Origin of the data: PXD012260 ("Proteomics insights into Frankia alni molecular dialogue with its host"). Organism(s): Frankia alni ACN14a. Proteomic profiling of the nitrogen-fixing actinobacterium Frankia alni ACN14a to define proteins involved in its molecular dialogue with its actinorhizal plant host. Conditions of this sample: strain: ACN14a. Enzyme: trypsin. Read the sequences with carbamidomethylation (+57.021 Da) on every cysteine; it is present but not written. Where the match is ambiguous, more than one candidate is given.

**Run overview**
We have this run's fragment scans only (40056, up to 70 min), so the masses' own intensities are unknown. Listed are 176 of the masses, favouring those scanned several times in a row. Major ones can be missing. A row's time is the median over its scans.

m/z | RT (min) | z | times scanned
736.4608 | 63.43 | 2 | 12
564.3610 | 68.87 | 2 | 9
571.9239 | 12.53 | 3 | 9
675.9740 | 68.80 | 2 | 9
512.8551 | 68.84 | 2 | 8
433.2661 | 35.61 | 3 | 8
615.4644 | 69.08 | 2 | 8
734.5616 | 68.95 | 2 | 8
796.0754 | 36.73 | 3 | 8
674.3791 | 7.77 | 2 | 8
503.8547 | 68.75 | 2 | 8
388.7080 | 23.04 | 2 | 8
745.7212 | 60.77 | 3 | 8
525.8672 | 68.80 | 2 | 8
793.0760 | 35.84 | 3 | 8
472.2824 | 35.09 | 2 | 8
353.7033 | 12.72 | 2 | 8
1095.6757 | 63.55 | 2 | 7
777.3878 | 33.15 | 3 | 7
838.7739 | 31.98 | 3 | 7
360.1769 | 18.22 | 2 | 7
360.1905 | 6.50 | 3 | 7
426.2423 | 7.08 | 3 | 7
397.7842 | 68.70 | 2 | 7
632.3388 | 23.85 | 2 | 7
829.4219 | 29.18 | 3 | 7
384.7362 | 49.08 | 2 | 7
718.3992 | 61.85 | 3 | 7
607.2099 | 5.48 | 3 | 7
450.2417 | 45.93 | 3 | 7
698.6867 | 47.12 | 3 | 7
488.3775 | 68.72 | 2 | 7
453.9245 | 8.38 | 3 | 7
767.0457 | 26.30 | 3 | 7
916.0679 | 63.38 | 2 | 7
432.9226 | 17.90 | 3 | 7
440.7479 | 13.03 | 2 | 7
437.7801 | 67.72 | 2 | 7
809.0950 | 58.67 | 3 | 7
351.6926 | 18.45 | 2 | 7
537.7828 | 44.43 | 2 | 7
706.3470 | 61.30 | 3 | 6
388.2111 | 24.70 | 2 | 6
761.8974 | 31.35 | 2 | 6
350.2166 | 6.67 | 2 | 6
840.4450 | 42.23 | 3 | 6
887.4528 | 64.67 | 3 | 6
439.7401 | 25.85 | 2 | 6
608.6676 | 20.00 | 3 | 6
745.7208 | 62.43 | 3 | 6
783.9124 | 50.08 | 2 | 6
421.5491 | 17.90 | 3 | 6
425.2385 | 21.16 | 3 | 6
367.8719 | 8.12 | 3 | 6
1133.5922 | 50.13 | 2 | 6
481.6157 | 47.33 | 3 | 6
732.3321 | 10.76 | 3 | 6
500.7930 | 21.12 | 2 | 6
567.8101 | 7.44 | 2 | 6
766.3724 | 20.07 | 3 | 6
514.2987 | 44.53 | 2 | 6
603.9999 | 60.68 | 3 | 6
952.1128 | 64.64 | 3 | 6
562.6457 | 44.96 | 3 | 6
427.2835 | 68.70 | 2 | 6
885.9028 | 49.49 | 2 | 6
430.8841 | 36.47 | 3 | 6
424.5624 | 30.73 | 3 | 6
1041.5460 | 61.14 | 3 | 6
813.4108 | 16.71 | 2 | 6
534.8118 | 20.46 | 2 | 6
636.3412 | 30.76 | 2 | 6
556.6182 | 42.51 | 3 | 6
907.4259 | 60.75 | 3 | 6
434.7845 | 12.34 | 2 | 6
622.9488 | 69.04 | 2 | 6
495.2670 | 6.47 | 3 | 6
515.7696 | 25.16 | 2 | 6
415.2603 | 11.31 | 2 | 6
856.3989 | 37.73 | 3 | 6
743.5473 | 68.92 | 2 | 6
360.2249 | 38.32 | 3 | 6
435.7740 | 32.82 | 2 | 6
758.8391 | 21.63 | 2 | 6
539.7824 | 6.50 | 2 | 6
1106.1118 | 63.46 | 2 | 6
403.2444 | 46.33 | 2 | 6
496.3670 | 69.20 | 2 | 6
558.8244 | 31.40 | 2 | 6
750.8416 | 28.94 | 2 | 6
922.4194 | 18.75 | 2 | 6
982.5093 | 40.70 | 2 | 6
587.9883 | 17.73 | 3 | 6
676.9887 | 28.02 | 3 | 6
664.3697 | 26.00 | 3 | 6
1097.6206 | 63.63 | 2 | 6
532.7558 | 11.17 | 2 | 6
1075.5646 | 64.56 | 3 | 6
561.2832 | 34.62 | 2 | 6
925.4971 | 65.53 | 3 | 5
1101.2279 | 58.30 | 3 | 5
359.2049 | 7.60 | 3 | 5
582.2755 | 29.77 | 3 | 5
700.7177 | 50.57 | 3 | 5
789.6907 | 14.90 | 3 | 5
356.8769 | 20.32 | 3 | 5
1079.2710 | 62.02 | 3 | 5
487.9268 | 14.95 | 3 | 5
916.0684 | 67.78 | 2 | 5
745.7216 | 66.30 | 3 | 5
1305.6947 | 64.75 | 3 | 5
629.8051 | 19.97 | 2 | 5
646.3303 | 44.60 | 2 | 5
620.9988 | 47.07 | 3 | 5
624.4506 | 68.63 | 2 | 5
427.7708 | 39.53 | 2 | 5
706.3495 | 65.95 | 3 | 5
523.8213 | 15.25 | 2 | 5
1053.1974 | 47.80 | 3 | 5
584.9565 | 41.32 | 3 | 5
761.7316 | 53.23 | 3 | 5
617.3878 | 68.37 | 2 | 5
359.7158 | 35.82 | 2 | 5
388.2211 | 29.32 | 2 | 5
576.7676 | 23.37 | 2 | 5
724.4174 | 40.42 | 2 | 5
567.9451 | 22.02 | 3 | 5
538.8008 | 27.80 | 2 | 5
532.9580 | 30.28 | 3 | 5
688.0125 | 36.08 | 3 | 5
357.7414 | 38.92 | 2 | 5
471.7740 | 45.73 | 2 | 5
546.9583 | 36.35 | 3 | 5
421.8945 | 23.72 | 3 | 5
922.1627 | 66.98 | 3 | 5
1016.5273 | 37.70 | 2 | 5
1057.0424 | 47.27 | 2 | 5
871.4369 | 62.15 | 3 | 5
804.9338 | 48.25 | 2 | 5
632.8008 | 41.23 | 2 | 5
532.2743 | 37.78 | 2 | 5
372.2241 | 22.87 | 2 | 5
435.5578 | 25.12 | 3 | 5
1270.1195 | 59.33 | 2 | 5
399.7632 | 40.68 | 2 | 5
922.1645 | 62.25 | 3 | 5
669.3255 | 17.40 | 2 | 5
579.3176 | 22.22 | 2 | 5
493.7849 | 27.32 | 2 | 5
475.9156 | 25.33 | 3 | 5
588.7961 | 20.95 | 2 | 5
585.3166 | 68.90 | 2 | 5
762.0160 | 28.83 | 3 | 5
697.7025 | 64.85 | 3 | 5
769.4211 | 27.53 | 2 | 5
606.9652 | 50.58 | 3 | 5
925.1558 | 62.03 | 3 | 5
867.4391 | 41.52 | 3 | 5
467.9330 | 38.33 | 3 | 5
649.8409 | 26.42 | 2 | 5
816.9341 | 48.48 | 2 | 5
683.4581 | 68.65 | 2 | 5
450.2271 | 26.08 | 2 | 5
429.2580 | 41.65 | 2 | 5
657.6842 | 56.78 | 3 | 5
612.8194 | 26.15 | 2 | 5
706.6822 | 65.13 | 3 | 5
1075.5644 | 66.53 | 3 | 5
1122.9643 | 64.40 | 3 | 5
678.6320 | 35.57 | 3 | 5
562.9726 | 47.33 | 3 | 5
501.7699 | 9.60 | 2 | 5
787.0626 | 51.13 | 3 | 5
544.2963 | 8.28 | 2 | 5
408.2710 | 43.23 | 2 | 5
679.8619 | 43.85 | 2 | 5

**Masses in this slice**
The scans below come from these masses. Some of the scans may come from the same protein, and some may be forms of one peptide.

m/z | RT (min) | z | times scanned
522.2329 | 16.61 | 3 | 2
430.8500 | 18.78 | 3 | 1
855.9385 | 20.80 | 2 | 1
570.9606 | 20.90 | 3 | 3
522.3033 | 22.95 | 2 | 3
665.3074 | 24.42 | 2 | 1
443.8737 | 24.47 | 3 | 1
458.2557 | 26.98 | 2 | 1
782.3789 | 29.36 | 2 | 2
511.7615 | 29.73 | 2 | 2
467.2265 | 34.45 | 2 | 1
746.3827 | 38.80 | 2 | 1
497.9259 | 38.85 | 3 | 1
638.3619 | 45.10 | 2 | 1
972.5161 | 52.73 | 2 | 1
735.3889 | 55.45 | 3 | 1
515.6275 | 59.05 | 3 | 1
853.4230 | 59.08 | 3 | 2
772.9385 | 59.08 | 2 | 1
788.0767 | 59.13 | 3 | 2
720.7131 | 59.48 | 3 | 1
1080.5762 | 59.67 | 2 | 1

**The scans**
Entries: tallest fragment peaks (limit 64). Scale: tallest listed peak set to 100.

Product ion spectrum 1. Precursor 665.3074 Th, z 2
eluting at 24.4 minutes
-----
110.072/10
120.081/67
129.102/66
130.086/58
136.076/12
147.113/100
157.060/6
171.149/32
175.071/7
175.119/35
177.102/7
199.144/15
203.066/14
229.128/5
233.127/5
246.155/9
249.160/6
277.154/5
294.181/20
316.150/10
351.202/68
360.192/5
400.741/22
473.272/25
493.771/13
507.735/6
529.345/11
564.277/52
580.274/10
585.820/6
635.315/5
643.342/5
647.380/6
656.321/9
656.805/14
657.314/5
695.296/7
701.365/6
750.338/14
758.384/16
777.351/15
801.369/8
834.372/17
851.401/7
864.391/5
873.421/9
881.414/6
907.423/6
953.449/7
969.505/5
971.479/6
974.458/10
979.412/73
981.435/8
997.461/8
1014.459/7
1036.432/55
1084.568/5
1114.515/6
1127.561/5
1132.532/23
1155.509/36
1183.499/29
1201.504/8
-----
ID: SDLYRDNDGFK
Conf.: 99%
Protein: Glutathionylspermidine synthase pre-ATP-grasp-like domain-containing protein (FRAAL4656, Q0RGT8)
Fragment matches: y1 = 147.113; b8 = 979.412; y3 = 351.202; imm F = 120.081; y1-H2O = 129.102; y1-NH3 = 130.086; b9 = 1036.432; y9 2+ = 564.277; a10 = 1155.509; b10 = 1183.499; y2 = 294.181; y7-NH3 = 834.372; b6 = 750.338; b2 = 203.066; imm Y = 136.076; b3 = 316.150; y5 = 580.274; y8 = 1014.459; y7 = 851.401; y6 = 695.296; a2 = 175.071; y8 2+ = 507.735; b5 = 635.315; b7 = 864.391; y2-NH3 = 277.154
Further peaks fit a co-eluting peptide: LTEADRDAVLAR, 2+, precursor 665.36. Ions: y1 = 175.119; y2 = 246.155; y5 = 529.345; b7 = 801.369; b9 = 971.479; b10 = 1084.568

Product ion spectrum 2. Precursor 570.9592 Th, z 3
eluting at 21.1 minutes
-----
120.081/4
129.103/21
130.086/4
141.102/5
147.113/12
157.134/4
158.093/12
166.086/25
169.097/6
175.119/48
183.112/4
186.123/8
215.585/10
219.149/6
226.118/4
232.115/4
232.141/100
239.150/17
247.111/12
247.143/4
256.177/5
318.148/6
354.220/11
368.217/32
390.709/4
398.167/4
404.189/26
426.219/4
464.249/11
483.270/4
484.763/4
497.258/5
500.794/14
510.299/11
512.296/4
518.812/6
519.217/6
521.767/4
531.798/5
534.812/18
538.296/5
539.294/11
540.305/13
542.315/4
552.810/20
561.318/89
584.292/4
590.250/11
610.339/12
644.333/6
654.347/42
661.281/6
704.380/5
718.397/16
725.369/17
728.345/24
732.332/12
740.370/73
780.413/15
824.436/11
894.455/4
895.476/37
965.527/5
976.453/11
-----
ID: VRPRPEPFAAADGDGR
Conf.: 99%
Protein: Glutathionylspermidine synthase pre-ATP-grasp-like domain-containing protein (FRAAL4656, Q0RGT8)
Fragment matches: y2 = 232.141; b10 2+ = 561.318; b14 2+ = 740.370; y1 = 175.119; b12 2+ = 654.347; b6 2+ = 368.217; y4 = 404.189; b2-NH3 = 239.150; b6-NH3 = 718.397; y1-NH3 = 158.093; y8 = 732.332; y10 = 976.453; y6 = 590.250; y5 = 519.217; b2 = 256.177; imm F = 120.081

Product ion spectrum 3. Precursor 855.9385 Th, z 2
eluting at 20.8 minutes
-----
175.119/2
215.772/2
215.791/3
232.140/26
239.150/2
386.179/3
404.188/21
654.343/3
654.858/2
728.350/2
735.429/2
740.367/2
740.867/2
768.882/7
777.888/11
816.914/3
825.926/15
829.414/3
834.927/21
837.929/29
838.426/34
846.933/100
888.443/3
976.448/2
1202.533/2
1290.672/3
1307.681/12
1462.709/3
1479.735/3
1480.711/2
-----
The same neutral mass as scan 2, in a different charge state and at about the same time. Recurring here: scan 2's b12 2+, b14 2+, y1, y2, y4 and y10.
ID: VRPRPEPFAAADGDGR
Conf.: 90%
Protein: Glutathionylspermidine synthase pre-ATP-grasp-like domain-containing protein (FRAAL4656, Q0RGT8)
Fragment matches: precursor-H2O 2+ = 846.933; y2 = 232.140; y4 = 404.188; b12 = 1307.681; b15 2+ = 768.882; b12 2+ = 654.343; b14 = 1479.735; b12-NH3 = 1290.672; y4-H2O = 386.179; b14-NH3 = 1462.709; b6 = 735.429; b14 2+ M+1 = 740.867; y12 = 1202.533; y10 = 976.448; y1 = 175.119; y14 2+ = 728.350; b14 2+ = 740.367; b2-NH3 = 239.150

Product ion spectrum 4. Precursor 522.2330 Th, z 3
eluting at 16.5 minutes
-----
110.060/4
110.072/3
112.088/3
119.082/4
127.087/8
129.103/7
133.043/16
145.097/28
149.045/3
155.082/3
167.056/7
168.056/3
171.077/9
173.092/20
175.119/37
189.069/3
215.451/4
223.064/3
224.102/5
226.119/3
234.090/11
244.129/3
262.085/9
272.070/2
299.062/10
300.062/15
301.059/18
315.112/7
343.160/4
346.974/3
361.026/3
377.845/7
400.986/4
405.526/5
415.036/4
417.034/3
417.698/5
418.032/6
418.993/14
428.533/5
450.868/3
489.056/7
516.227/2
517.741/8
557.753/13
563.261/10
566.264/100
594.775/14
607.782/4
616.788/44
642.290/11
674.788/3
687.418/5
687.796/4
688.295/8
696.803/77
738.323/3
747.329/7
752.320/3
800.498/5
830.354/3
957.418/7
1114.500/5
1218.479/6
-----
ID: ATCTPAERDCLDR
Conf.: 99%
Protein: Glutathionylspermidine synthase pre-ATP-grasp-like domain-containing protein (FRAAL4656, Q0RGT8)
Fragment matches: y9 2+ = 566.264; y11 2+ = 696.803; y10 2+ = 616.788; y1 = 175.119; a2 = 145.097; b2 = 173.092; imm C(cam) = 133.043; y9-NH3 2+ = 557.753; int. TC-CO = 234.090; y4 = 563.261; int. TC = 262.085; y8 2+ = 517.741; y11-NH3 2+ = 688.295; b3-H2O = 315.112; y12 2+ = 747.329; y9-NH3 = 1114.500; y6 2+ = 417.698; y11-H2O 2+ = 687.796; y10-H2O 2+ = 607.782; imm R-NH3 = 112.088; b2-H2O = 155.082; y12-H2O 2+ = 738.323; precursor-H2O 3+ = 516.227

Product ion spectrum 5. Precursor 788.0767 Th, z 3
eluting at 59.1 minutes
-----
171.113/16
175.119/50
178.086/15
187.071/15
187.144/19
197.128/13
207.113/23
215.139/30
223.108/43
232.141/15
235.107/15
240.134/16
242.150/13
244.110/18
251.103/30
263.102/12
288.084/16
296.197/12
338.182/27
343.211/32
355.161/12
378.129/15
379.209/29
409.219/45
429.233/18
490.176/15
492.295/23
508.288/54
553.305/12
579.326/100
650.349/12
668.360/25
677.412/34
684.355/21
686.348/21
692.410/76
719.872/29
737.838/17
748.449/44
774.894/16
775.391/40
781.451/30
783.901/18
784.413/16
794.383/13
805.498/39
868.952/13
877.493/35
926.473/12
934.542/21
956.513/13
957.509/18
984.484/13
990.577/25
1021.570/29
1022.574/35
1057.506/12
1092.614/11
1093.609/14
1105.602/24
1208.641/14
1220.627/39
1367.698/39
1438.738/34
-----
ID: LTVDPAALTSDADASELLAVAYR
Conf.: 99%
Protein: Glutathionylspermidine synthase pre-ATP-grasp-like domain-containing protein (FRAAL4656, Q0RGT8)
Fragment matches: y5 = 579.326; y6 = 692.410; y4 = 508.288; y1 = 175.119; y3 = 409.219; y7 = 805.498; y9 M+1 = 1022.574; b2 = 215.139; b8 = 781.451; y9 = 1021.570; y2 = 338.182; b7 = 668.360; y8 = 934.542; a2 = 187.144; b4 = 429.233; int. PAA = 240.134; y10 M+1 = 1093.609; b2-H2O = 197.128; int. AVA = 242.150; b7-H2O = 650.349; int. DPAA = 355.161; b3-H2O = 296.197; y10 = 1092.614
Further peaks fit a co-eluting peptide: YSFDDGLQAFDDLEAGKIFGR, 3+, precursor 788.71. Ions: y2 = 232.141; b2 = 251.103; y3 = 379.209; y4 = 492.295; y6 = 677.412; y7 = 748.449; y8 = 877.493; y9 = 990.577; y10 = 1105.602; y11 = 1220.627; y12 = 1367.698; y13 = 1438.738

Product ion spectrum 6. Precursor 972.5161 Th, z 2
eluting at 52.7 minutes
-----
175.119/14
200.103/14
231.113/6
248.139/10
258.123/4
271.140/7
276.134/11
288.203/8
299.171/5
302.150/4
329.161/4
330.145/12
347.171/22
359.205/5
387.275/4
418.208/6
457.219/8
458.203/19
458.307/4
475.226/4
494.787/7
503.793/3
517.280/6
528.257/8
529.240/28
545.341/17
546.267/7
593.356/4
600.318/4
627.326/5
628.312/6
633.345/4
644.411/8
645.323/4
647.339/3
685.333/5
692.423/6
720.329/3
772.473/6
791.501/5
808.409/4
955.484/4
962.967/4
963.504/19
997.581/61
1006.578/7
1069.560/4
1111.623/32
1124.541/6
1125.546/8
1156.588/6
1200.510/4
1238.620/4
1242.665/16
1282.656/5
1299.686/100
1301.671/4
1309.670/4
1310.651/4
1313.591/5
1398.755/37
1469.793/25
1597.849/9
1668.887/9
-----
ID: QFAQAVGMNPQQVSAVLR
Conf.: 90%
Protein: Glutathionylspermidine synthase pre-ATP-grasp-like domain-containing protein (FRAAL4656, Q0RGT8)
Fragment matches: y12 = 1299.686; y9 = 997.581; y13 = 1398.755; y10 = 1111.623; b5-NH3 = 529.240; y14 = 1469.793; b3 = 347.171; b4-NH3 = 458.203; precursor-H2O 2+ = 963.504; y5 = 545.341; y11 = 1242.665; int. AQ = 200.103; y1 = 175.119; b3-NH3 = 330.145; b2 = 276.134; a2 = 248.139; y16 = 1668.887; y15 = 1597.849; y2 = 288.203; b5-H2O = 528.257; b4-H2O = 457.219; y6 = 644.411; b5 = 546.267; int. AQA = 271.140; y7 = 772.473; int. FAQA = 418.208; b6-NH3 = 628.312; y12-NH3 = 1282.656; b7-NH3 = 685.333; b6-H2O = 627.326; int. QAV = 299.171; b2-H2O = 258.123; b4 = 475.226; b3-H2O = 329.161; y4 = 458.307; y3 = 387.275

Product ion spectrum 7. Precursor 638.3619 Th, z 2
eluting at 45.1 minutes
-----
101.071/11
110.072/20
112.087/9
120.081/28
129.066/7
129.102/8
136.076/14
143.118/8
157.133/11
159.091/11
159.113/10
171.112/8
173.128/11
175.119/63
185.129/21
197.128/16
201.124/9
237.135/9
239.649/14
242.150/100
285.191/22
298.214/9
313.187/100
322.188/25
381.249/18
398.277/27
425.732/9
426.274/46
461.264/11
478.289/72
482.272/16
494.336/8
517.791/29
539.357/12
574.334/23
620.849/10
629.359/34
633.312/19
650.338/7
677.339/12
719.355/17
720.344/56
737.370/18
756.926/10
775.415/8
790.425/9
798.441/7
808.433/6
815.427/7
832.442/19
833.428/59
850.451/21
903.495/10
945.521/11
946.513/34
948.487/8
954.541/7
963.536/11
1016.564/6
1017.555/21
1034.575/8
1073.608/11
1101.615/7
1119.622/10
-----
ID: GALALLSGDRFR
Conf.: 99%
Protein: Glutathionylspermidine synthase pre-ATP-grasp-like domain-containing protein (FRAAL4656, Q0RGT8)
Fragment matches: b3 = 242.150; b4 = 313.187; y3 = 478.289; y1 = 175.119; y7-NH3 = 833.428; y6-NH3 = 720.344; b5 = 426.274; y8-NH3 = 946.513; precursor-H2O 2+ = 629.359; y9 2+ = 517.791; imm F = 120.081; a5 = 398.277; y2 = 322.188; y10 2+ = 574.334; a4 = 285.191; y9-NH3 = 1017.555; y7 = 850.451; int. AL = 185.129; y5-NH3 = 633.312; y7-H2O = 832.442; y6 = 737.370; y6-H2O = 719.355; y8 2+ = 482.272; b6 = 539.357; y8 = 963.536; a2 = 101.071; y3-NH3 = 461.264; int. AL-CO = 157.133; a11 = 1073.608; int. LS-CO = 173.128; y8-H2O = 945.521; y7 2+ = 425.732; int. LAL = 298.214; imm R-NH3 = 112.087; int. LS = 201.124; y9 = 1034.575; b10 = 954.541; b9 = 798.441; b11 = 1101.615; y5 = 650.338; b2 = 129.066; y9-H2O = 1016.564

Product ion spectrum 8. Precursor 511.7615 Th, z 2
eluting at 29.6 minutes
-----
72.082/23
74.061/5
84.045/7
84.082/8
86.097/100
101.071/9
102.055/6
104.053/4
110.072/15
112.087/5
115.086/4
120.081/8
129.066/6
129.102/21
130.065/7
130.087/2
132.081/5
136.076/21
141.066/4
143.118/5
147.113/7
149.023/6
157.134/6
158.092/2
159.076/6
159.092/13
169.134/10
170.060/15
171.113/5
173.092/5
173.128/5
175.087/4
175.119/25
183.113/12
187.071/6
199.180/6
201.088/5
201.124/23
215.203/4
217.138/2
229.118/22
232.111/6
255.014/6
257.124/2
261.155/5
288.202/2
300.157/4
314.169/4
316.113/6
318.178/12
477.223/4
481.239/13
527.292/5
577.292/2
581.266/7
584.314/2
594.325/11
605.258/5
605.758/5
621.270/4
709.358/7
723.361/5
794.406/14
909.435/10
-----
ID: LDAELYGNK
Conf.: 99%
Protein: Glutathionylspermidine synthase pre-ATP-grasp-like domain-containing protein (FRAAL4656, Q0RGT8)
Fragment matches: imm L/I = 86.097; a2 = 201.124; b2 = 229.118; y1-H2O = 129.102; imm Y = 136.076; y7 = 794.406; y4 = 481.239; y3 = 318.178; y5 = 594.325; y8 = 909.435; imm K-NH3 = 84.082; y1 = 147.113; imm E-H2O = 84.045; int. DA-CO = 159.076; int. DAE = 316.113; int. DA = 187.071; imm E = 102.055; int. AE-CO = 173.092; y6 = 723.361; int. AE = 201.088; y2 = 261.155; b3 = 300.157; y1-NH3 = 130.087; y5-NH3 = 577.292

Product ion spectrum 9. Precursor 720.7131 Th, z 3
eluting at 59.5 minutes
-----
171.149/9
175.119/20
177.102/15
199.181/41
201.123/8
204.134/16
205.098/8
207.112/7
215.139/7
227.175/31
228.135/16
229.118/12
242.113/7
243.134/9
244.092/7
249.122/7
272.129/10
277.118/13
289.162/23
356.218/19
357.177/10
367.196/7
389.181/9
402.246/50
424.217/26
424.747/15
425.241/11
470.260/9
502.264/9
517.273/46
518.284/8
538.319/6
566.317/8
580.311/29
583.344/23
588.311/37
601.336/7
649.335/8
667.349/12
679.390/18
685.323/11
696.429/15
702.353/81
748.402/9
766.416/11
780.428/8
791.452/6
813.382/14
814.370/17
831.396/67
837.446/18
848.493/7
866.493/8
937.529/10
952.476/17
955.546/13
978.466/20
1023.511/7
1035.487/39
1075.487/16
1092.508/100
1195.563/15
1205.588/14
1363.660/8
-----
ID: LLELNITSALGGFENADINR
Conf.: 99%
Protein: Glutathionylspermidine synthase pre-ATP-grasp-like domain-containing protein (FRAAL4656, Q0RGT8)
Fragment matches: y10 = 1092.508; y6 = 702.353; y7 = 831.396; y3 = 402.246; y4 = 517.273; a2 = 199.181; y9 = 1035.487; y5 = 588.311; b2 = 227.175; y2 = 289.162; b5 = 583.344; y1 = 175.119; y8 = 978.466; b3 = 356.218; y7-NH3 = 814.370; y10-NH3 = 1075.487; int. LN = 228.135; int. GF-CO = 177.102; b6 = 696.429; y7-H2O = 813.382; y11 = 1205.588; b9 = 955.546; int. FE = 277.118; int. DI = 229.118; y6-NH3 = 685.323; b9-H2O = 937.529; int. ELN = 357.177; int. LE = 243.134; int. LELN = 470.260; int. GF = 205.098; b5-NH3 = 566.317; b8-H2O = 866.493; int. DI-CO = 201.123; y13 = 1363.660; int. FE-CO = 249.122; int. IT = 215.139; int. EN = 244.092

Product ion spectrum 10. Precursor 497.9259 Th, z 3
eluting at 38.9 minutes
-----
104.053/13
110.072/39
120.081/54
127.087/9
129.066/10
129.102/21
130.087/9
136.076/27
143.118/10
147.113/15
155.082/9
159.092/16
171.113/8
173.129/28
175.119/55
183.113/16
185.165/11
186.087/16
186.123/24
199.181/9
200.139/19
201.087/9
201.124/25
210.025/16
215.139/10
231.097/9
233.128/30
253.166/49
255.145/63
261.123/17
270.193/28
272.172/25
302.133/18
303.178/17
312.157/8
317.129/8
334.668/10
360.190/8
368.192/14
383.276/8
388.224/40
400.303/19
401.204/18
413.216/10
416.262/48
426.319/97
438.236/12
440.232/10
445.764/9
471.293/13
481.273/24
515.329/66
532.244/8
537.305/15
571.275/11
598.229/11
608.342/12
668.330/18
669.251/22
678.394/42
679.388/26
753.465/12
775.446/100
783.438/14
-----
ID: VTEAMGQPYVLQR
Conf.: 99%
Protein: Glutathionylspermidine synthase pre-ATP-grasp-like domain-containing protein (FRAAL4656, Q0RGT8)
Fragment matches: y6 = 775.446; y4 = 515.329; y1 = 175.119; y3 = 416.262; y5 = 678.394; y6 2+ = 388.224; a2 = 173.129; imm Y = 136.076; b2 = 201.124; int. TEA = 302.133; b4 = 401.204; y2 = 303.178; b2-H2O = 183.113; imm M = 104.053; int. PYV = 360.190; b5 = 532.244; b3-H2O = 312.157; int. MGQ = 317.129
Further peaks fit a co-eluting peptide: HEEMAAFAAVGYAK, 3+, precursor 498.91. Ions: y1 = 147.113; y4 = 438.236; y5 = 537.305; b5 = 598.229; y6 = 608.342

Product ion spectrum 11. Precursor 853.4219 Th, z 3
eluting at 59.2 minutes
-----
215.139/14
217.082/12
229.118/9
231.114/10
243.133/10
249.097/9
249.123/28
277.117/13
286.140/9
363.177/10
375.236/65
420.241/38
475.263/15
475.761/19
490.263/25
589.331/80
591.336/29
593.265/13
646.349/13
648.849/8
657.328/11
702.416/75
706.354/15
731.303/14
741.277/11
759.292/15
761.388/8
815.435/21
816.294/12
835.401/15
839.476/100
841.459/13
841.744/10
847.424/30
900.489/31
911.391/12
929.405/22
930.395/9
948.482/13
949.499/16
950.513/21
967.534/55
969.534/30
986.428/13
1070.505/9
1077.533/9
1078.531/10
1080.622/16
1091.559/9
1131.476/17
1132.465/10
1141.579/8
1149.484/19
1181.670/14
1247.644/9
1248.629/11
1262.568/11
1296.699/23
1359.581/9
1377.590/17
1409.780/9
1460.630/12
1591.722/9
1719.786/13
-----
ID: EFTDEHGLGYIDTLQHIVDSLR
Conf.: 99%
Protein: Glutathionylspermidine synthase pre-ATP-grasp-like domain-containing protein (FRAAL4656, Q0RGT8)
Fragment matches: y7 = 839.476; y5 = 589.331; y6 = 702.416; y3 = 375.236; y8 = 967.534; y7 2+ = 420.241; y16 2+ = 900.489; precursor-H2O 3+ = 847.424; y10 2+ = 591.336; a2 = 249.123; y4 = 490.263; y11 = 1296.699; b8 = 929.405; y14 2+ = 815.435; y8-NH3 = 950.513; b10 = 1149.484; y8-NH3 2+ = 475.761; b10-H2O = 1131.476; b12 = 1377.590; y9 = 1080.622; y8-H2O 2+ = 475.263; b6 = 759.292; int. TL = 215.139; y10 = 1181.670; a6 = 731.303; b9 = 986.428; b15 = 1719.786; b2 = 277.117; b8-H2O = 911.391; int. TD = 217.082; b13-H2O = 1460.630; b11 = 1262.568; b6-H2O = 741.277; int. ID = 229.118; y12 = 1409.780; b12-H2O = 1359.581; b14 = 1591.722; y20 2+ = 1141.579; y20 3+ = 761.388; y11 2+ = 648.849

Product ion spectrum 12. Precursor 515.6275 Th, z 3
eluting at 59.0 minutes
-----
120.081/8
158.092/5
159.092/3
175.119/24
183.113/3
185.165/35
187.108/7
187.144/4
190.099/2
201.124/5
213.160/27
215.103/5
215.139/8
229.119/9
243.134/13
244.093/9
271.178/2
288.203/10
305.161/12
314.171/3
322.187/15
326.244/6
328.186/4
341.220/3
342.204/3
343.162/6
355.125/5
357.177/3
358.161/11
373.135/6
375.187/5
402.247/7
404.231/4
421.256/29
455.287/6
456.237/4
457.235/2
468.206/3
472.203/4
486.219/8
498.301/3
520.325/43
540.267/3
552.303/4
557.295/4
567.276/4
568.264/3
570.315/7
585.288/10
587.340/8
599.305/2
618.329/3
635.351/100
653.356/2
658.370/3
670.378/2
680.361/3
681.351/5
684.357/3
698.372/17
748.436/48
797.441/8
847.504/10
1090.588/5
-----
ID: LVLEDQVIDVVFR
Conf.: 99%
Protein: Glutathionylspermidine synthase pre-ATP-grasp-like domain-containing protein (FRAAL4656, Q0RGT8)
Fragment matches: y5 = 635.351; y6 = 748.436; y4 = 520.325; a2 = 185.165; y3 = 421.256; b2 = 213.160; y1 = 175.119; b6 = 698.372; y2 = 322.187; int. LE = 243.134; y2-NH3 = 305.161; int. LED = 358.161; y7 = 847.504; int. ID = 229.119; int. DQ = 244.093; int. LE-CO = 215.139; int. LEDQ = 486.219; imm F = 120.081; b7 = 797.441; b5 = 570.315; int. DV-CO = 187.108; b3 = 326.244; b4 = 455.287; int. EDQ = 373.135; int. DQV = 343.162; int. DV = 215.103; int. EDQ-H2O = 355.125; y9 = 1090.588; y1-NH3 = 158.092; int. ID-CO = 201.124; b6-NH3 = 681.351; int. VID = 328.186; int. EDQV = 472.203; y3-NH3 = 404.231; b5-H2O = 552.303; int. VLE = 342.204; b6-H2O = 680.361; int. DVV = 314.171; int. QVI = 341.220; y5-NH3 = 618.329; a6 = 670.378

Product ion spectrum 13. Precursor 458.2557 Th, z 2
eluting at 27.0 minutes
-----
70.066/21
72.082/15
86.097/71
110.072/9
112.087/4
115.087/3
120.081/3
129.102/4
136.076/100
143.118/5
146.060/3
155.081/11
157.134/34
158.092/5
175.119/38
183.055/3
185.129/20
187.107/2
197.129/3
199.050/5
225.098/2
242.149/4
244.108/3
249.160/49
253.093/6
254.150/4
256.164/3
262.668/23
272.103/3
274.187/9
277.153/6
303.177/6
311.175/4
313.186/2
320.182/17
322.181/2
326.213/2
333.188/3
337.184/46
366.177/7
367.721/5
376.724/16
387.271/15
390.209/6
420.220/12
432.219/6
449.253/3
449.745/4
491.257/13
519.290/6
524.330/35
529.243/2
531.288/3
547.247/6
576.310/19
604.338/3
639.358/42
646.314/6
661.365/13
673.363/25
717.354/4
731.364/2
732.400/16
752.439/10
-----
ID: YLDHLVR
Conf.: 99%
Protein: Glutathionylspermidine synthase pre-ATP-grasp-like domain-containing protein (FRAAL4656, Q0RGT8)
Fragment matches: imm Y = 136.076; imm L/I = 86.097; a2 = 249.160; y5 = 639.358; y1 = 175.119; y4 = 524.330; y4 2+ = 262.668; y5 2+ = 320.182; y6 2+ = 376.724; imm V = 72.082; y3 = 387.271; y6 = 752.439; y2 = 274.187; imm H = 110.072; int. LDH = 366.177; int. DH = 253.093; b2 = 277.153; y1-NH3 = 158.092; y6-H2O 2+ = 367.721; precursor-NH3 2+ = 449.745; imm R-NH3 = 112.087; y5-H2O 2+ = 311.175; precursor-H2O 2+ = 449.253; int. DH-CO = 225.098; b4 = 529.243
Further peaks fit a co-eluting peptide: ALAGLTGSAR, 2+, precursor 458.76. Ions: b2 = 185.129; b3 = 256.164; b4 = 313.186; y3 = 333.188; y4 = 390.209; y5 = 491.257; y6 = 604.338; y7 = 661.365; y8 = 732.400

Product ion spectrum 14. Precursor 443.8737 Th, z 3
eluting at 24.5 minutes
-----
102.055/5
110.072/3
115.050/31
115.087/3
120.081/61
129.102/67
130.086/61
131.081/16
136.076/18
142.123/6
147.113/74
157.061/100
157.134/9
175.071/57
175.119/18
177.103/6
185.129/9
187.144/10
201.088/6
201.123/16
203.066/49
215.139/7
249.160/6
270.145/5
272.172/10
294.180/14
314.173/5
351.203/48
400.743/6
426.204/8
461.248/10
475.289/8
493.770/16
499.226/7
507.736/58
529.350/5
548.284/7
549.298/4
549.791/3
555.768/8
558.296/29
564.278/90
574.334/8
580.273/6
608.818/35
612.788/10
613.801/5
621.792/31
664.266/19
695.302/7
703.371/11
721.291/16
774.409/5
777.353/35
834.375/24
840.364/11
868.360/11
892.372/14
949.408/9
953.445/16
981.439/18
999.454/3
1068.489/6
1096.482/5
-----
Same neutral mass as scan 1, in a different charge state and at about the same time. Recurring here: that scan's b2, y1, y2, y3, y5, y6, y8 2+ and y9 2+.
ID: SDLYRDNDGFK
Conf.: 99%
Protein: Glutathionylspermidine synthase pre-ATP-grasp-like domain-containing protein (FRAAL4656, Q0RGT8)
Fragment matches: y9 2+ = 564.278; y1 = 147.113; y1-H2O = 129.102; y1-NH3 = 130.086; imm F = 120.081; y8 2+ = 507.736; a2 = 175.071; b2 = 203.066; y3 = 351.203; y10 2+ = 621.792; y7-NH3 = 834.375; imm Y = 136.076; y2 = 294.180; y10-H2O 2+ = 612.788; y7 2+ = 426.204; y9-NH3 2+ = 555.768; y8-NH3 2+ = 499.226; int. DLYR = 548.284; y6 = 695.302; y5 = 580.273

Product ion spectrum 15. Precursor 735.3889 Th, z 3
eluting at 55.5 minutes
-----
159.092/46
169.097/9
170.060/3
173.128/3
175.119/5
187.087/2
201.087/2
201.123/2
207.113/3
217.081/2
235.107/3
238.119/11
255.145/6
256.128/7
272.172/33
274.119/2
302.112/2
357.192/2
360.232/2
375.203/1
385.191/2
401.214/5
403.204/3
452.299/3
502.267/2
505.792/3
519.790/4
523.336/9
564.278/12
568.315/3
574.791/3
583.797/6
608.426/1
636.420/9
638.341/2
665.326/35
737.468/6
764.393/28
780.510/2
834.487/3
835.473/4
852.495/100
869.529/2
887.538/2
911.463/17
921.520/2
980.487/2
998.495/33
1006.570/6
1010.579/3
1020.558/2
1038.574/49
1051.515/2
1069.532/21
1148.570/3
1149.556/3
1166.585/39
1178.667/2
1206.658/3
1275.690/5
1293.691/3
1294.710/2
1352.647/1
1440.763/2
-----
ID: RPVVALTDWPASFVTYEPR
Conf.: 99%
Protein: Glutathionylspermidine synthase pre-ATP-grasp-like domain-containing protein (FRAAL4656, Q0RGT8)
Fragment matches: b8 = 852.495; b9 = 1038.574; imm W = 159.092; y10 = 1166.585; y5 = 665.326; y2 = 272.172; y8 = 998.495; y6 = 764.393; y9 = 1069.532; y7 = 911.463; y4 = 564.278; int. PAS-H2O = 238.119; b6 = 636.420; int. PA = 169.097; b5 = 523.336; int. PAS = 256.128; y10 2+ = 583.797; y2-NH3 = 255.145; b7 = 737.468; b12-H2O = 1275.690; y1 = 175.119; y3 = 401.214; b9 2+ = 519.790; b8-NH3 = 835.473; b11 = 1206.658; y10-H2O = 1148.570; a9 = 1010.579; b10 2+ = 568.315; b4 = 452.299; b8-H2O = 834.487; y10-NH3 = 1149.556; int. SF-CO = 207.113; int. SF = 235.107; int. VT-CO = 173.128; b12 = 1293.691; y10-H2O 2+ = 574.791; int. DW-CO = 274.119; y9-H2O = 1051.515; int. VT = 201.123; b7-H2O 2+ = 360.232; int. PASFV = 502.267; y8-H2O = 980.487; int. TD = 217.081; a11 = 1178.667; int. DW = 302.112; b9-H2O = 1020.558; b12-H2O 2+ = 638.341; b13 = 1440.763; a6 = 608.426

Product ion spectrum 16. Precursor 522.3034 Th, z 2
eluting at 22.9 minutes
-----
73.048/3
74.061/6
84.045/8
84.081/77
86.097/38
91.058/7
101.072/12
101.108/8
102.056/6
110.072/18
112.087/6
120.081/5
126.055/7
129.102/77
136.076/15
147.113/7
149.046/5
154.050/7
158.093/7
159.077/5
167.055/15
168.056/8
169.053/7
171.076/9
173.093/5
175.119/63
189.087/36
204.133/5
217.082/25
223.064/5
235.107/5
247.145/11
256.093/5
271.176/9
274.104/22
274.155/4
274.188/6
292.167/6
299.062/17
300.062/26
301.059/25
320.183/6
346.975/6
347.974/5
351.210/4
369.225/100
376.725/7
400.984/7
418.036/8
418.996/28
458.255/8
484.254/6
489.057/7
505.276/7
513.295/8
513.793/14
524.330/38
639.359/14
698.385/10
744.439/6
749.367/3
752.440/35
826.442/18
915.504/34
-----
Compared with scan 13, the neutral mass is about 128.10 Da heavier. The peaks in common include that scan's y1, y2, y4, y5, y5 2+, y6 and y6 2+.
ID: KYLDHLVR
Conf.: 99%
Protein: Glutathionylspermidine synthase pre-ATP-grasp-like domain-containing protein (FRAAL4656, Q0RGT8)
Fragment matches: imm K-NH3 = 84.081; y1 = 175.119; y4 = 524.330; imm L/I = 86.097; y6 = 752.440; y7 = 915.504; imm H = 110.072; imm Y = 136.076; precursor-NH3 2+ = 513.793; y5 = 639.359; precursor-H2O 2+ = 513.295; y7 2+ = 458.255; a1 = 101.108; y6 2+ = 376.725; y1-NH3 = 158.093; b2 = 292.167; y2 = 274.188; imm R-NH3 = 112.087; y5 2+ = 320.183; b2-H2O = 274.155

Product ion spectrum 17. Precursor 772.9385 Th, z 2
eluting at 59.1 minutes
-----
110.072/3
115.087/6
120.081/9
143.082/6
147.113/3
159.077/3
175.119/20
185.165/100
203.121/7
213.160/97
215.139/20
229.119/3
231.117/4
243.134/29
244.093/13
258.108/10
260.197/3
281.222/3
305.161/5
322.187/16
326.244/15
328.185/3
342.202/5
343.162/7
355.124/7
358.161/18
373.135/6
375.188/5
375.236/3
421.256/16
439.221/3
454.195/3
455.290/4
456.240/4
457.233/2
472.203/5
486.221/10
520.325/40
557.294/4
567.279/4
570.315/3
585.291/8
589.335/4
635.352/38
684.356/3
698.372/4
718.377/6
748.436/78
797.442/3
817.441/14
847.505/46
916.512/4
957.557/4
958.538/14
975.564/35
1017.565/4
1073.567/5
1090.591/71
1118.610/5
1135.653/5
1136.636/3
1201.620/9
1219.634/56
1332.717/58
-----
Same neutral mass as scan 12, in a different charge state and at about the same time. Recurring here: scan 12's y1, y2, y3, y4, y5, y6, y7 and y9.
ID: LVLEDQVIDVVFR
Conf.: 99%
Protein: Glutathionylspermidine synthase pre-ATP-grasp-like domain-containing protein (FRAAL4656, Q0RGT8)
Fragment matches: a2 = 185.165; b2 = 213.160; y6 = 748.436; y9 = 1090.591; y11 = 1332.717; y10 = 1219.634; y7 = 847.505; y4 = 520.325; y5 = 635.352; y8 = 975.564; int. LE = 243.134; int. LE-CO = 215.139; y1 = 175.119; int. LED = 358.161; y3 = 421.256; y2 = 322.187; b3 = 326.244; y8-NH3 = 958.538; int. DQ = 244.093; int. LEDQ = 486.221; y10-H2O = 1201.620; imm F = 120.081; int. EDQ-H2O = 355.124; int. DQV = 343.162; int. EDQ = 373.135; y9-NH3 = 1073.567; y2-NH3 = 305.161; int. VLE = 342.202; int. EDQV = 472.203; b6 = 698.372; b4 = 455.290; y8-H2O = 957.557; b5 = 570.315; int. VID = 328.185; b7 = 797.442; int. ID = 229.119; int. VLED = 457.233
Further peaks fit a co-eluting peptide: MVESLQISAQLTTVVEVDVTR, 3+, precursor 773.41. Ions: b2 = 231.117; y3 = 375.236; y5 = 589.335; y6 = 718.377; y7 = 817.441; y8 = 916.512; y9 = 1017.565; y10 = 1118.610

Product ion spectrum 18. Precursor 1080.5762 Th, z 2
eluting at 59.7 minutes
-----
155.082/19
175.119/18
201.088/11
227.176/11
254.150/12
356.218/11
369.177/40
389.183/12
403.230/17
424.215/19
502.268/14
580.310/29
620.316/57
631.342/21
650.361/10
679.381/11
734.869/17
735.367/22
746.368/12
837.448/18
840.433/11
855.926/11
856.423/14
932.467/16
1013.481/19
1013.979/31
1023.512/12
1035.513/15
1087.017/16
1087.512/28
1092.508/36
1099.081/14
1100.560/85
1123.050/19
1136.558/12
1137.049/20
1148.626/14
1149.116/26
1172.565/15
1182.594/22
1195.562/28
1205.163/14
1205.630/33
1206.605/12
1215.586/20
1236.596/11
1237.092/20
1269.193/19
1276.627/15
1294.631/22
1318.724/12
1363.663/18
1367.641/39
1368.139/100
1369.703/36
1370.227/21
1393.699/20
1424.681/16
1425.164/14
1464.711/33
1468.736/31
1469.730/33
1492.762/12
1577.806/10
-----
The same neutral mass as scan 9, in a different charge state and at about the same time. Recurring here: that scan's b2, b3, y1, y10 and y13.
ID: LLELNITSALGGFENADINR
Conf.: 90%
Protein: Glutathionylspermidine synthase pre-ATP-grasp-like domain-containing protein (FRAAL4656, Q0RGT8)
Fragment matches: y10 = 1092.508; y14 = 1464.711; y1 = 175.119; y13 = 1363.663; y12 = 1276.627; b2 = 227.176; b3 = 356.218; y15 = 1577.806

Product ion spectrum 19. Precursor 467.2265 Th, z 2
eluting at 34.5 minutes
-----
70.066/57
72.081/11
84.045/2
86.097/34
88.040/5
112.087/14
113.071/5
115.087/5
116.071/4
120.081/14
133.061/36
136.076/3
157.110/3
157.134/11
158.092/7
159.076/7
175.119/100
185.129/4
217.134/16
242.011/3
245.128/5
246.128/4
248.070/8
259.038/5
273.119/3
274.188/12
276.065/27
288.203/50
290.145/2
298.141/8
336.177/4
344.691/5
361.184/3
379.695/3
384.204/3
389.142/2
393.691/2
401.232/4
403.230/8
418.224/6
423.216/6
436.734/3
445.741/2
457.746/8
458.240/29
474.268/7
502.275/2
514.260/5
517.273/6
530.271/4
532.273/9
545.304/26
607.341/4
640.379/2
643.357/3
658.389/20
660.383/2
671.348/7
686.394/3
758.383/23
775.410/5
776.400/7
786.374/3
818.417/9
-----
ID: DCLAADLR
Conf.: 99%
Protein: Glutathionylspermidine synthase pre-ATP-grasp-like domain-containing protein (FRAAL4656, Q0RGT8)
Fragment matches: y1 = 175.119; y2 = 288.203; imm L/I = 86.097; b2 = 276.065; y5 = 545.304; y6 = 658.389; imm R-NH3 = 112.087; int. LA-CO = 157.134; y7 = 818.417; y3 = 403.230; a2 = 248.070; y1-NH3 = 158.092; y4 = 474.268; a1 = 88.040; int. LA = 185.129; y1-H2O = 157.110; y6-H2O = 640.379

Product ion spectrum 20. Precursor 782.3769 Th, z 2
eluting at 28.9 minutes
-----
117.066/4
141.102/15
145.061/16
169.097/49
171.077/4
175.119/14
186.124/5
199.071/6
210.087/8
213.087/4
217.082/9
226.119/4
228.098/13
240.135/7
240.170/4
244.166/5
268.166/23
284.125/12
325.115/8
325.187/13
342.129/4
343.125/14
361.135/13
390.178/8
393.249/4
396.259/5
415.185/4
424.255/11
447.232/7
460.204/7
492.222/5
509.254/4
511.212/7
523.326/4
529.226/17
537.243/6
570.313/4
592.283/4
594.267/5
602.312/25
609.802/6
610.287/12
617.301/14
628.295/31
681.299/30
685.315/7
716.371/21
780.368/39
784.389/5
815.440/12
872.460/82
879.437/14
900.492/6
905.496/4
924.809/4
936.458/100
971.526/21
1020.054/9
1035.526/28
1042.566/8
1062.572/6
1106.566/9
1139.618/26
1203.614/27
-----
ID: GSTDPAVGVVSM[Oxidation]SGGAR
Conf.: 99%
Protein: Glutathionylspermidine synthase pre-ATP-grasp-like domain-containing protein (FRAAL4656, Q0RGT8)
Fragment matches: y10 = 936.458; y10-CH4SO = 872.460; int. PA = 169.097; y8 = 780.368; b7 = 628.295; y7 = 681.299; y11 = 1035.526; y13 = 1203.614; y13-CH4SO = 1139.618; y13 2+ = 602.312; int. PAV = 268.166; y11-CH4SO = 971.526; y8-CH4SO = 716.371; b6 = 529.226; b2 = 145.061; int. PA-CO = 141.102; y1 = 175.119; y9 = 879.437; y7-CH4SO = 617.301; b4-H2O = 343.125; b4 = 361.135; b3-H2O = 228.098; int. PAVG = 325.187; b7-H2O = 610.287; int. DPA = 284.125; y9-CH4SO = 815.440; int. PAVGV = 424.255; y12 = 1106.566; int. TD = 217.082; y12-CH4SO = 1042.566; b8 = 685.315; y5 = 447.232; b6-H2O = 511.212; int. TD-H2O = 199.071; y6 = 594.267; b9 = 784.389; int. DP = 213.087; y13-CH4SO 2+ = 570.313; a2 = 117.066; int. PAVGVV = 523.326

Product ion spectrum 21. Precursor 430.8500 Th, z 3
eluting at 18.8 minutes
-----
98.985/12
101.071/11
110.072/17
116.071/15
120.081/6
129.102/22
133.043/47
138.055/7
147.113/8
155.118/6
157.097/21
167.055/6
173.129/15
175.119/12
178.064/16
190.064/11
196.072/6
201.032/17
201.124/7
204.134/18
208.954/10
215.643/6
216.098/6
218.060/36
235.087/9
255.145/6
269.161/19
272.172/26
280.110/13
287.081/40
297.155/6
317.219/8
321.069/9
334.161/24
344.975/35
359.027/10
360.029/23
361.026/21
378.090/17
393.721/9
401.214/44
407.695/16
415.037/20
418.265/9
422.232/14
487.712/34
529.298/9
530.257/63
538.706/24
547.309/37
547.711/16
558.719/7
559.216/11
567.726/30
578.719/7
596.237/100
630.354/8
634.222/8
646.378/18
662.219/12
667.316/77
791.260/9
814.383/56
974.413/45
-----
ID: VGCCFHEERP
Conf.: 99%
Protein: Glutathionylspermidine synthase pre-ATP-grasp-like domain-containing protein (FRAAL4656, Q0RGT8)
Fragment matches: y9 2+ = 596.237; y5 = 667.316; y4 = 530.257; y6 = 814.383; imm C(cam) = 133.043; y7 = 974.413; y3 = 401.214; int. GC = 218.060; y7 2+ = 487.712; y8 2+ = 567.726; y2 = 272.172; y5 2+ = 334.161; a2 = 129.102; b2 = 157.097; int. GCC = 378.090; imm H = 110.072; y6 2+ = 407.695; y1 = 116.071; y8-NH3 2+ = 559.216; int. GC-CO = 190.064; int. CC = 321.069; y8-H2O 2+ = 558.719; y2-NH3 = 255.145; imm F = 120.081

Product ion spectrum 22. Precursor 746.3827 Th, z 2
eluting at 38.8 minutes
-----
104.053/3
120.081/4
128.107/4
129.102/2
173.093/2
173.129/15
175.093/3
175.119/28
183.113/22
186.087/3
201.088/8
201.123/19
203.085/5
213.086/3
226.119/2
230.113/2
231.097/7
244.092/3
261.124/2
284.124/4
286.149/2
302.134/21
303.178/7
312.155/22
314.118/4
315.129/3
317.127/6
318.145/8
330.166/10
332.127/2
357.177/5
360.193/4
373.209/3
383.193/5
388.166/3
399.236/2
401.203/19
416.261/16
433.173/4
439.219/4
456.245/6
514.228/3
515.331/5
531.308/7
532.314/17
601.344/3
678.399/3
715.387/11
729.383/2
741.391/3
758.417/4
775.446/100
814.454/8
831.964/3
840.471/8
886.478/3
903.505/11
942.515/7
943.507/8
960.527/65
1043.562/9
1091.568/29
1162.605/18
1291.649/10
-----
The same neutral mass as scan 10, at another charge and at about the same time. The peaks in common include that scan's b2, b4, y1, y2, y3, y4, y5 and y6.
ID: VTEAMGQPYVLQR
Conf.: 99%
Protein: Glutathionylspermidine synthase pre-ATP-grasp-like domain-containing protein (FRAAL4656, Q0RGT8)
Fragment matches: y6 = 775.446; y8 = 960.527; y9 = 1091.568; y1 = 175.119; b3-H2O = 312.155; b2-H2O = 183.113; int. TEA = 302.134; b4 = 401.203; b2 = 201.123; y10 = 1162.605; y3 = 416.261; a2 = 173.129; y7 = 903.505; b3 = 330.166; y11 = 1291.649; int. EA = 201.088; y8-NH3 = 943.507; int. TE = 231.097; y2 = 303.178; int. MGQ = 317.127; b4-H2O = 383.193; int. AM = 203.085; y4 = 515.331; y6-NH3 = 758.417; int. TEAM = 433.173; int. PYV = 360.193; int. EAM-H2O = 314.118; int. TEA-H2O = 284.124; imm M = 104.053; b5-H2O = 514.228; a4 = 373.209; y5 = 678.399; y7-NH3 = 886.478; int. AMGQ = 388.166; int. GQ = 186.087; int. TE-H2O = 213.086; y2-NH3 = 286.149; int. EA-CO = 173.093; int. PY = 261.124; int. EAM = 332.127; y3-NH3 = 399.236; int. QP = 226.119

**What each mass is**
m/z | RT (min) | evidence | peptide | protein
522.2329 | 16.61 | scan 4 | ATCTPAERDCLDR | Glutathionylspermidine synthase pre-ATP-grasp-like domain-containing protein (Q0RGT8)
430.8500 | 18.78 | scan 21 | VGCCFHEERP | Glutathionylspermidine synthase pre-ATP-grasp-like domain-containing protein (Q0RGT8)
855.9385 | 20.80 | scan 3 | VRPRPEPFAAADGDGR | Glutathionylspermidine synthase pre-ATP-grasp-like domain-containing protein (Q0RGT8)
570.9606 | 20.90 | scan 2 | VRPRPEPFAAADGDGR | Glutathionylspermidine synthase pre-ATP-grasp-like domain-containing protein (Q0RGT8)
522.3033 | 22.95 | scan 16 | KYLDHLVR | Glutathionylspermidine synthase pre-ATP-grasp-like domain-containing protein (Q0RGT8)
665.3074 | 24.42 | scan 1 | SDLYRDNDGFK | Glutathionylspermidine synthase pre-ATP-grasp-like domain-containing protein (Q0RGT8)
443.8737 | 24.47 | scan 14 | SDLYRDNDGFK | Glutathionylspermidine synthase pre-ATP-grasp-like domain-containing protein (Q0RGT8)
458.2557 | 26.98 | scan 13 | YLDHLVR | Glutathionylspermidine synthase pre-ATP-grasp-like domain-containing protein (Q0RGT8)
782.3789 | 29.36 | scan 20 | GSTDPAVGVVSM[Oxidation]SGGAR | Glutathionylspermidine synthase pre-ATP-grasp-like domain-containing protein (Q0RGT8)
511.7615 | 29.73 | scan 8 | LDAELYGNK | Glutathionylspermidine synthase pre-ATP-grasp-like domain-containing protein (Q0RGT8)
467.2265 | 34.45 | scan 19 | DCLAADLR | Glutathionylspermidine synthase pre-ATP-grasp-like domain-containing protein (Q0RGT8)
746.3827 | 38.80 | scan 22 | VTEAMGQPYVLQR | Glutathionylspermidine synthase pre-ATP-grasp-like domain-containing protein (Q0RGT8)
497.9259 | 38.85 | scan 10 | VTEAMGQPYVLQR | Glutathionylspermidine synthase pre-ATP-grasp-like domain-containing protein (Q0RGT8)
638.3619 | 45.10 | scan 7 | GALALLSGDRFR | Glutathionylspermidine synthase pre-ATP-grasp-like domain-containing protein (Q0RGT8)
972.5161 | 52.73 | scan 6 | QFAQAVGMNPQQVSAVLR | Glutathionylspermidine synthase pre-ATP-grasp-like domain-containing protein (Q0RGT8)
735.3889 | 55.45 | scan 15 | RPVVALTDWPASFVTYEPR | Glutathionylspermidine synthase pre-ATP-grasp-like domain-containing protein (Q0RGT8)
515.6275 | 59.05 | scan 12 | LVLEDQVIDVVFR | Glutathionylspermidine synthase pre-ATP-grasp-like domain-containing protein (Q0RGT8)
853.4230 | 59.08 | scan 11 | EFTDEHGLGYIDTLQHIVDSLR | Glutathionylspermidine synthase pre-ATP-grasp-like domain-containing protein (Q0RGT8)
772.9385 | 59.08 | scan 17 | LVLEDQVIDVVFR | Glutathionylspermidine synthase pre-ATP-grasp-like domain-containing protein (Q0RGT8)
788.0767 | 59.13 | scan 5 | LTVDPAALTSDADASELLAVAYR | Glutathionylspermidine synthase pre-ATP-grasp-like domain-containing protein (Q0RGT8)
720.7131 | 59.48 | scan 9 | LLELNITSALGGFENADINR | Glutathionylspermidine synthase pre-ATP-grasp-like domain-containing protein (Q0RGT8)
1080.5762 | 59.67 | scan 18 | LLELNITSALGGFENADINR | Glutathionylspermidine synthase pre-ATP-grasp-like domain-containing protein (Q0RGT8)

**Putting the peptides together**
- Scans 1, 2, 3, 4, 5, 6, 7, 8, 9, 10, 11, 12, 13, 14, 15, 16, 17, 18, 19, 20, 21 and 22: 17 peptides of Glutathionylspermidine synthase pre-ATP-grasp-like domain-containing protein (FRAAL4656, Q0RGT8). These scans cover residues 20-50, 66-73, 93-110, 124-154, 164-185, 197-215, 245-257, 291-324, 385-397, 399-414 and 446-472 of its 472 residues.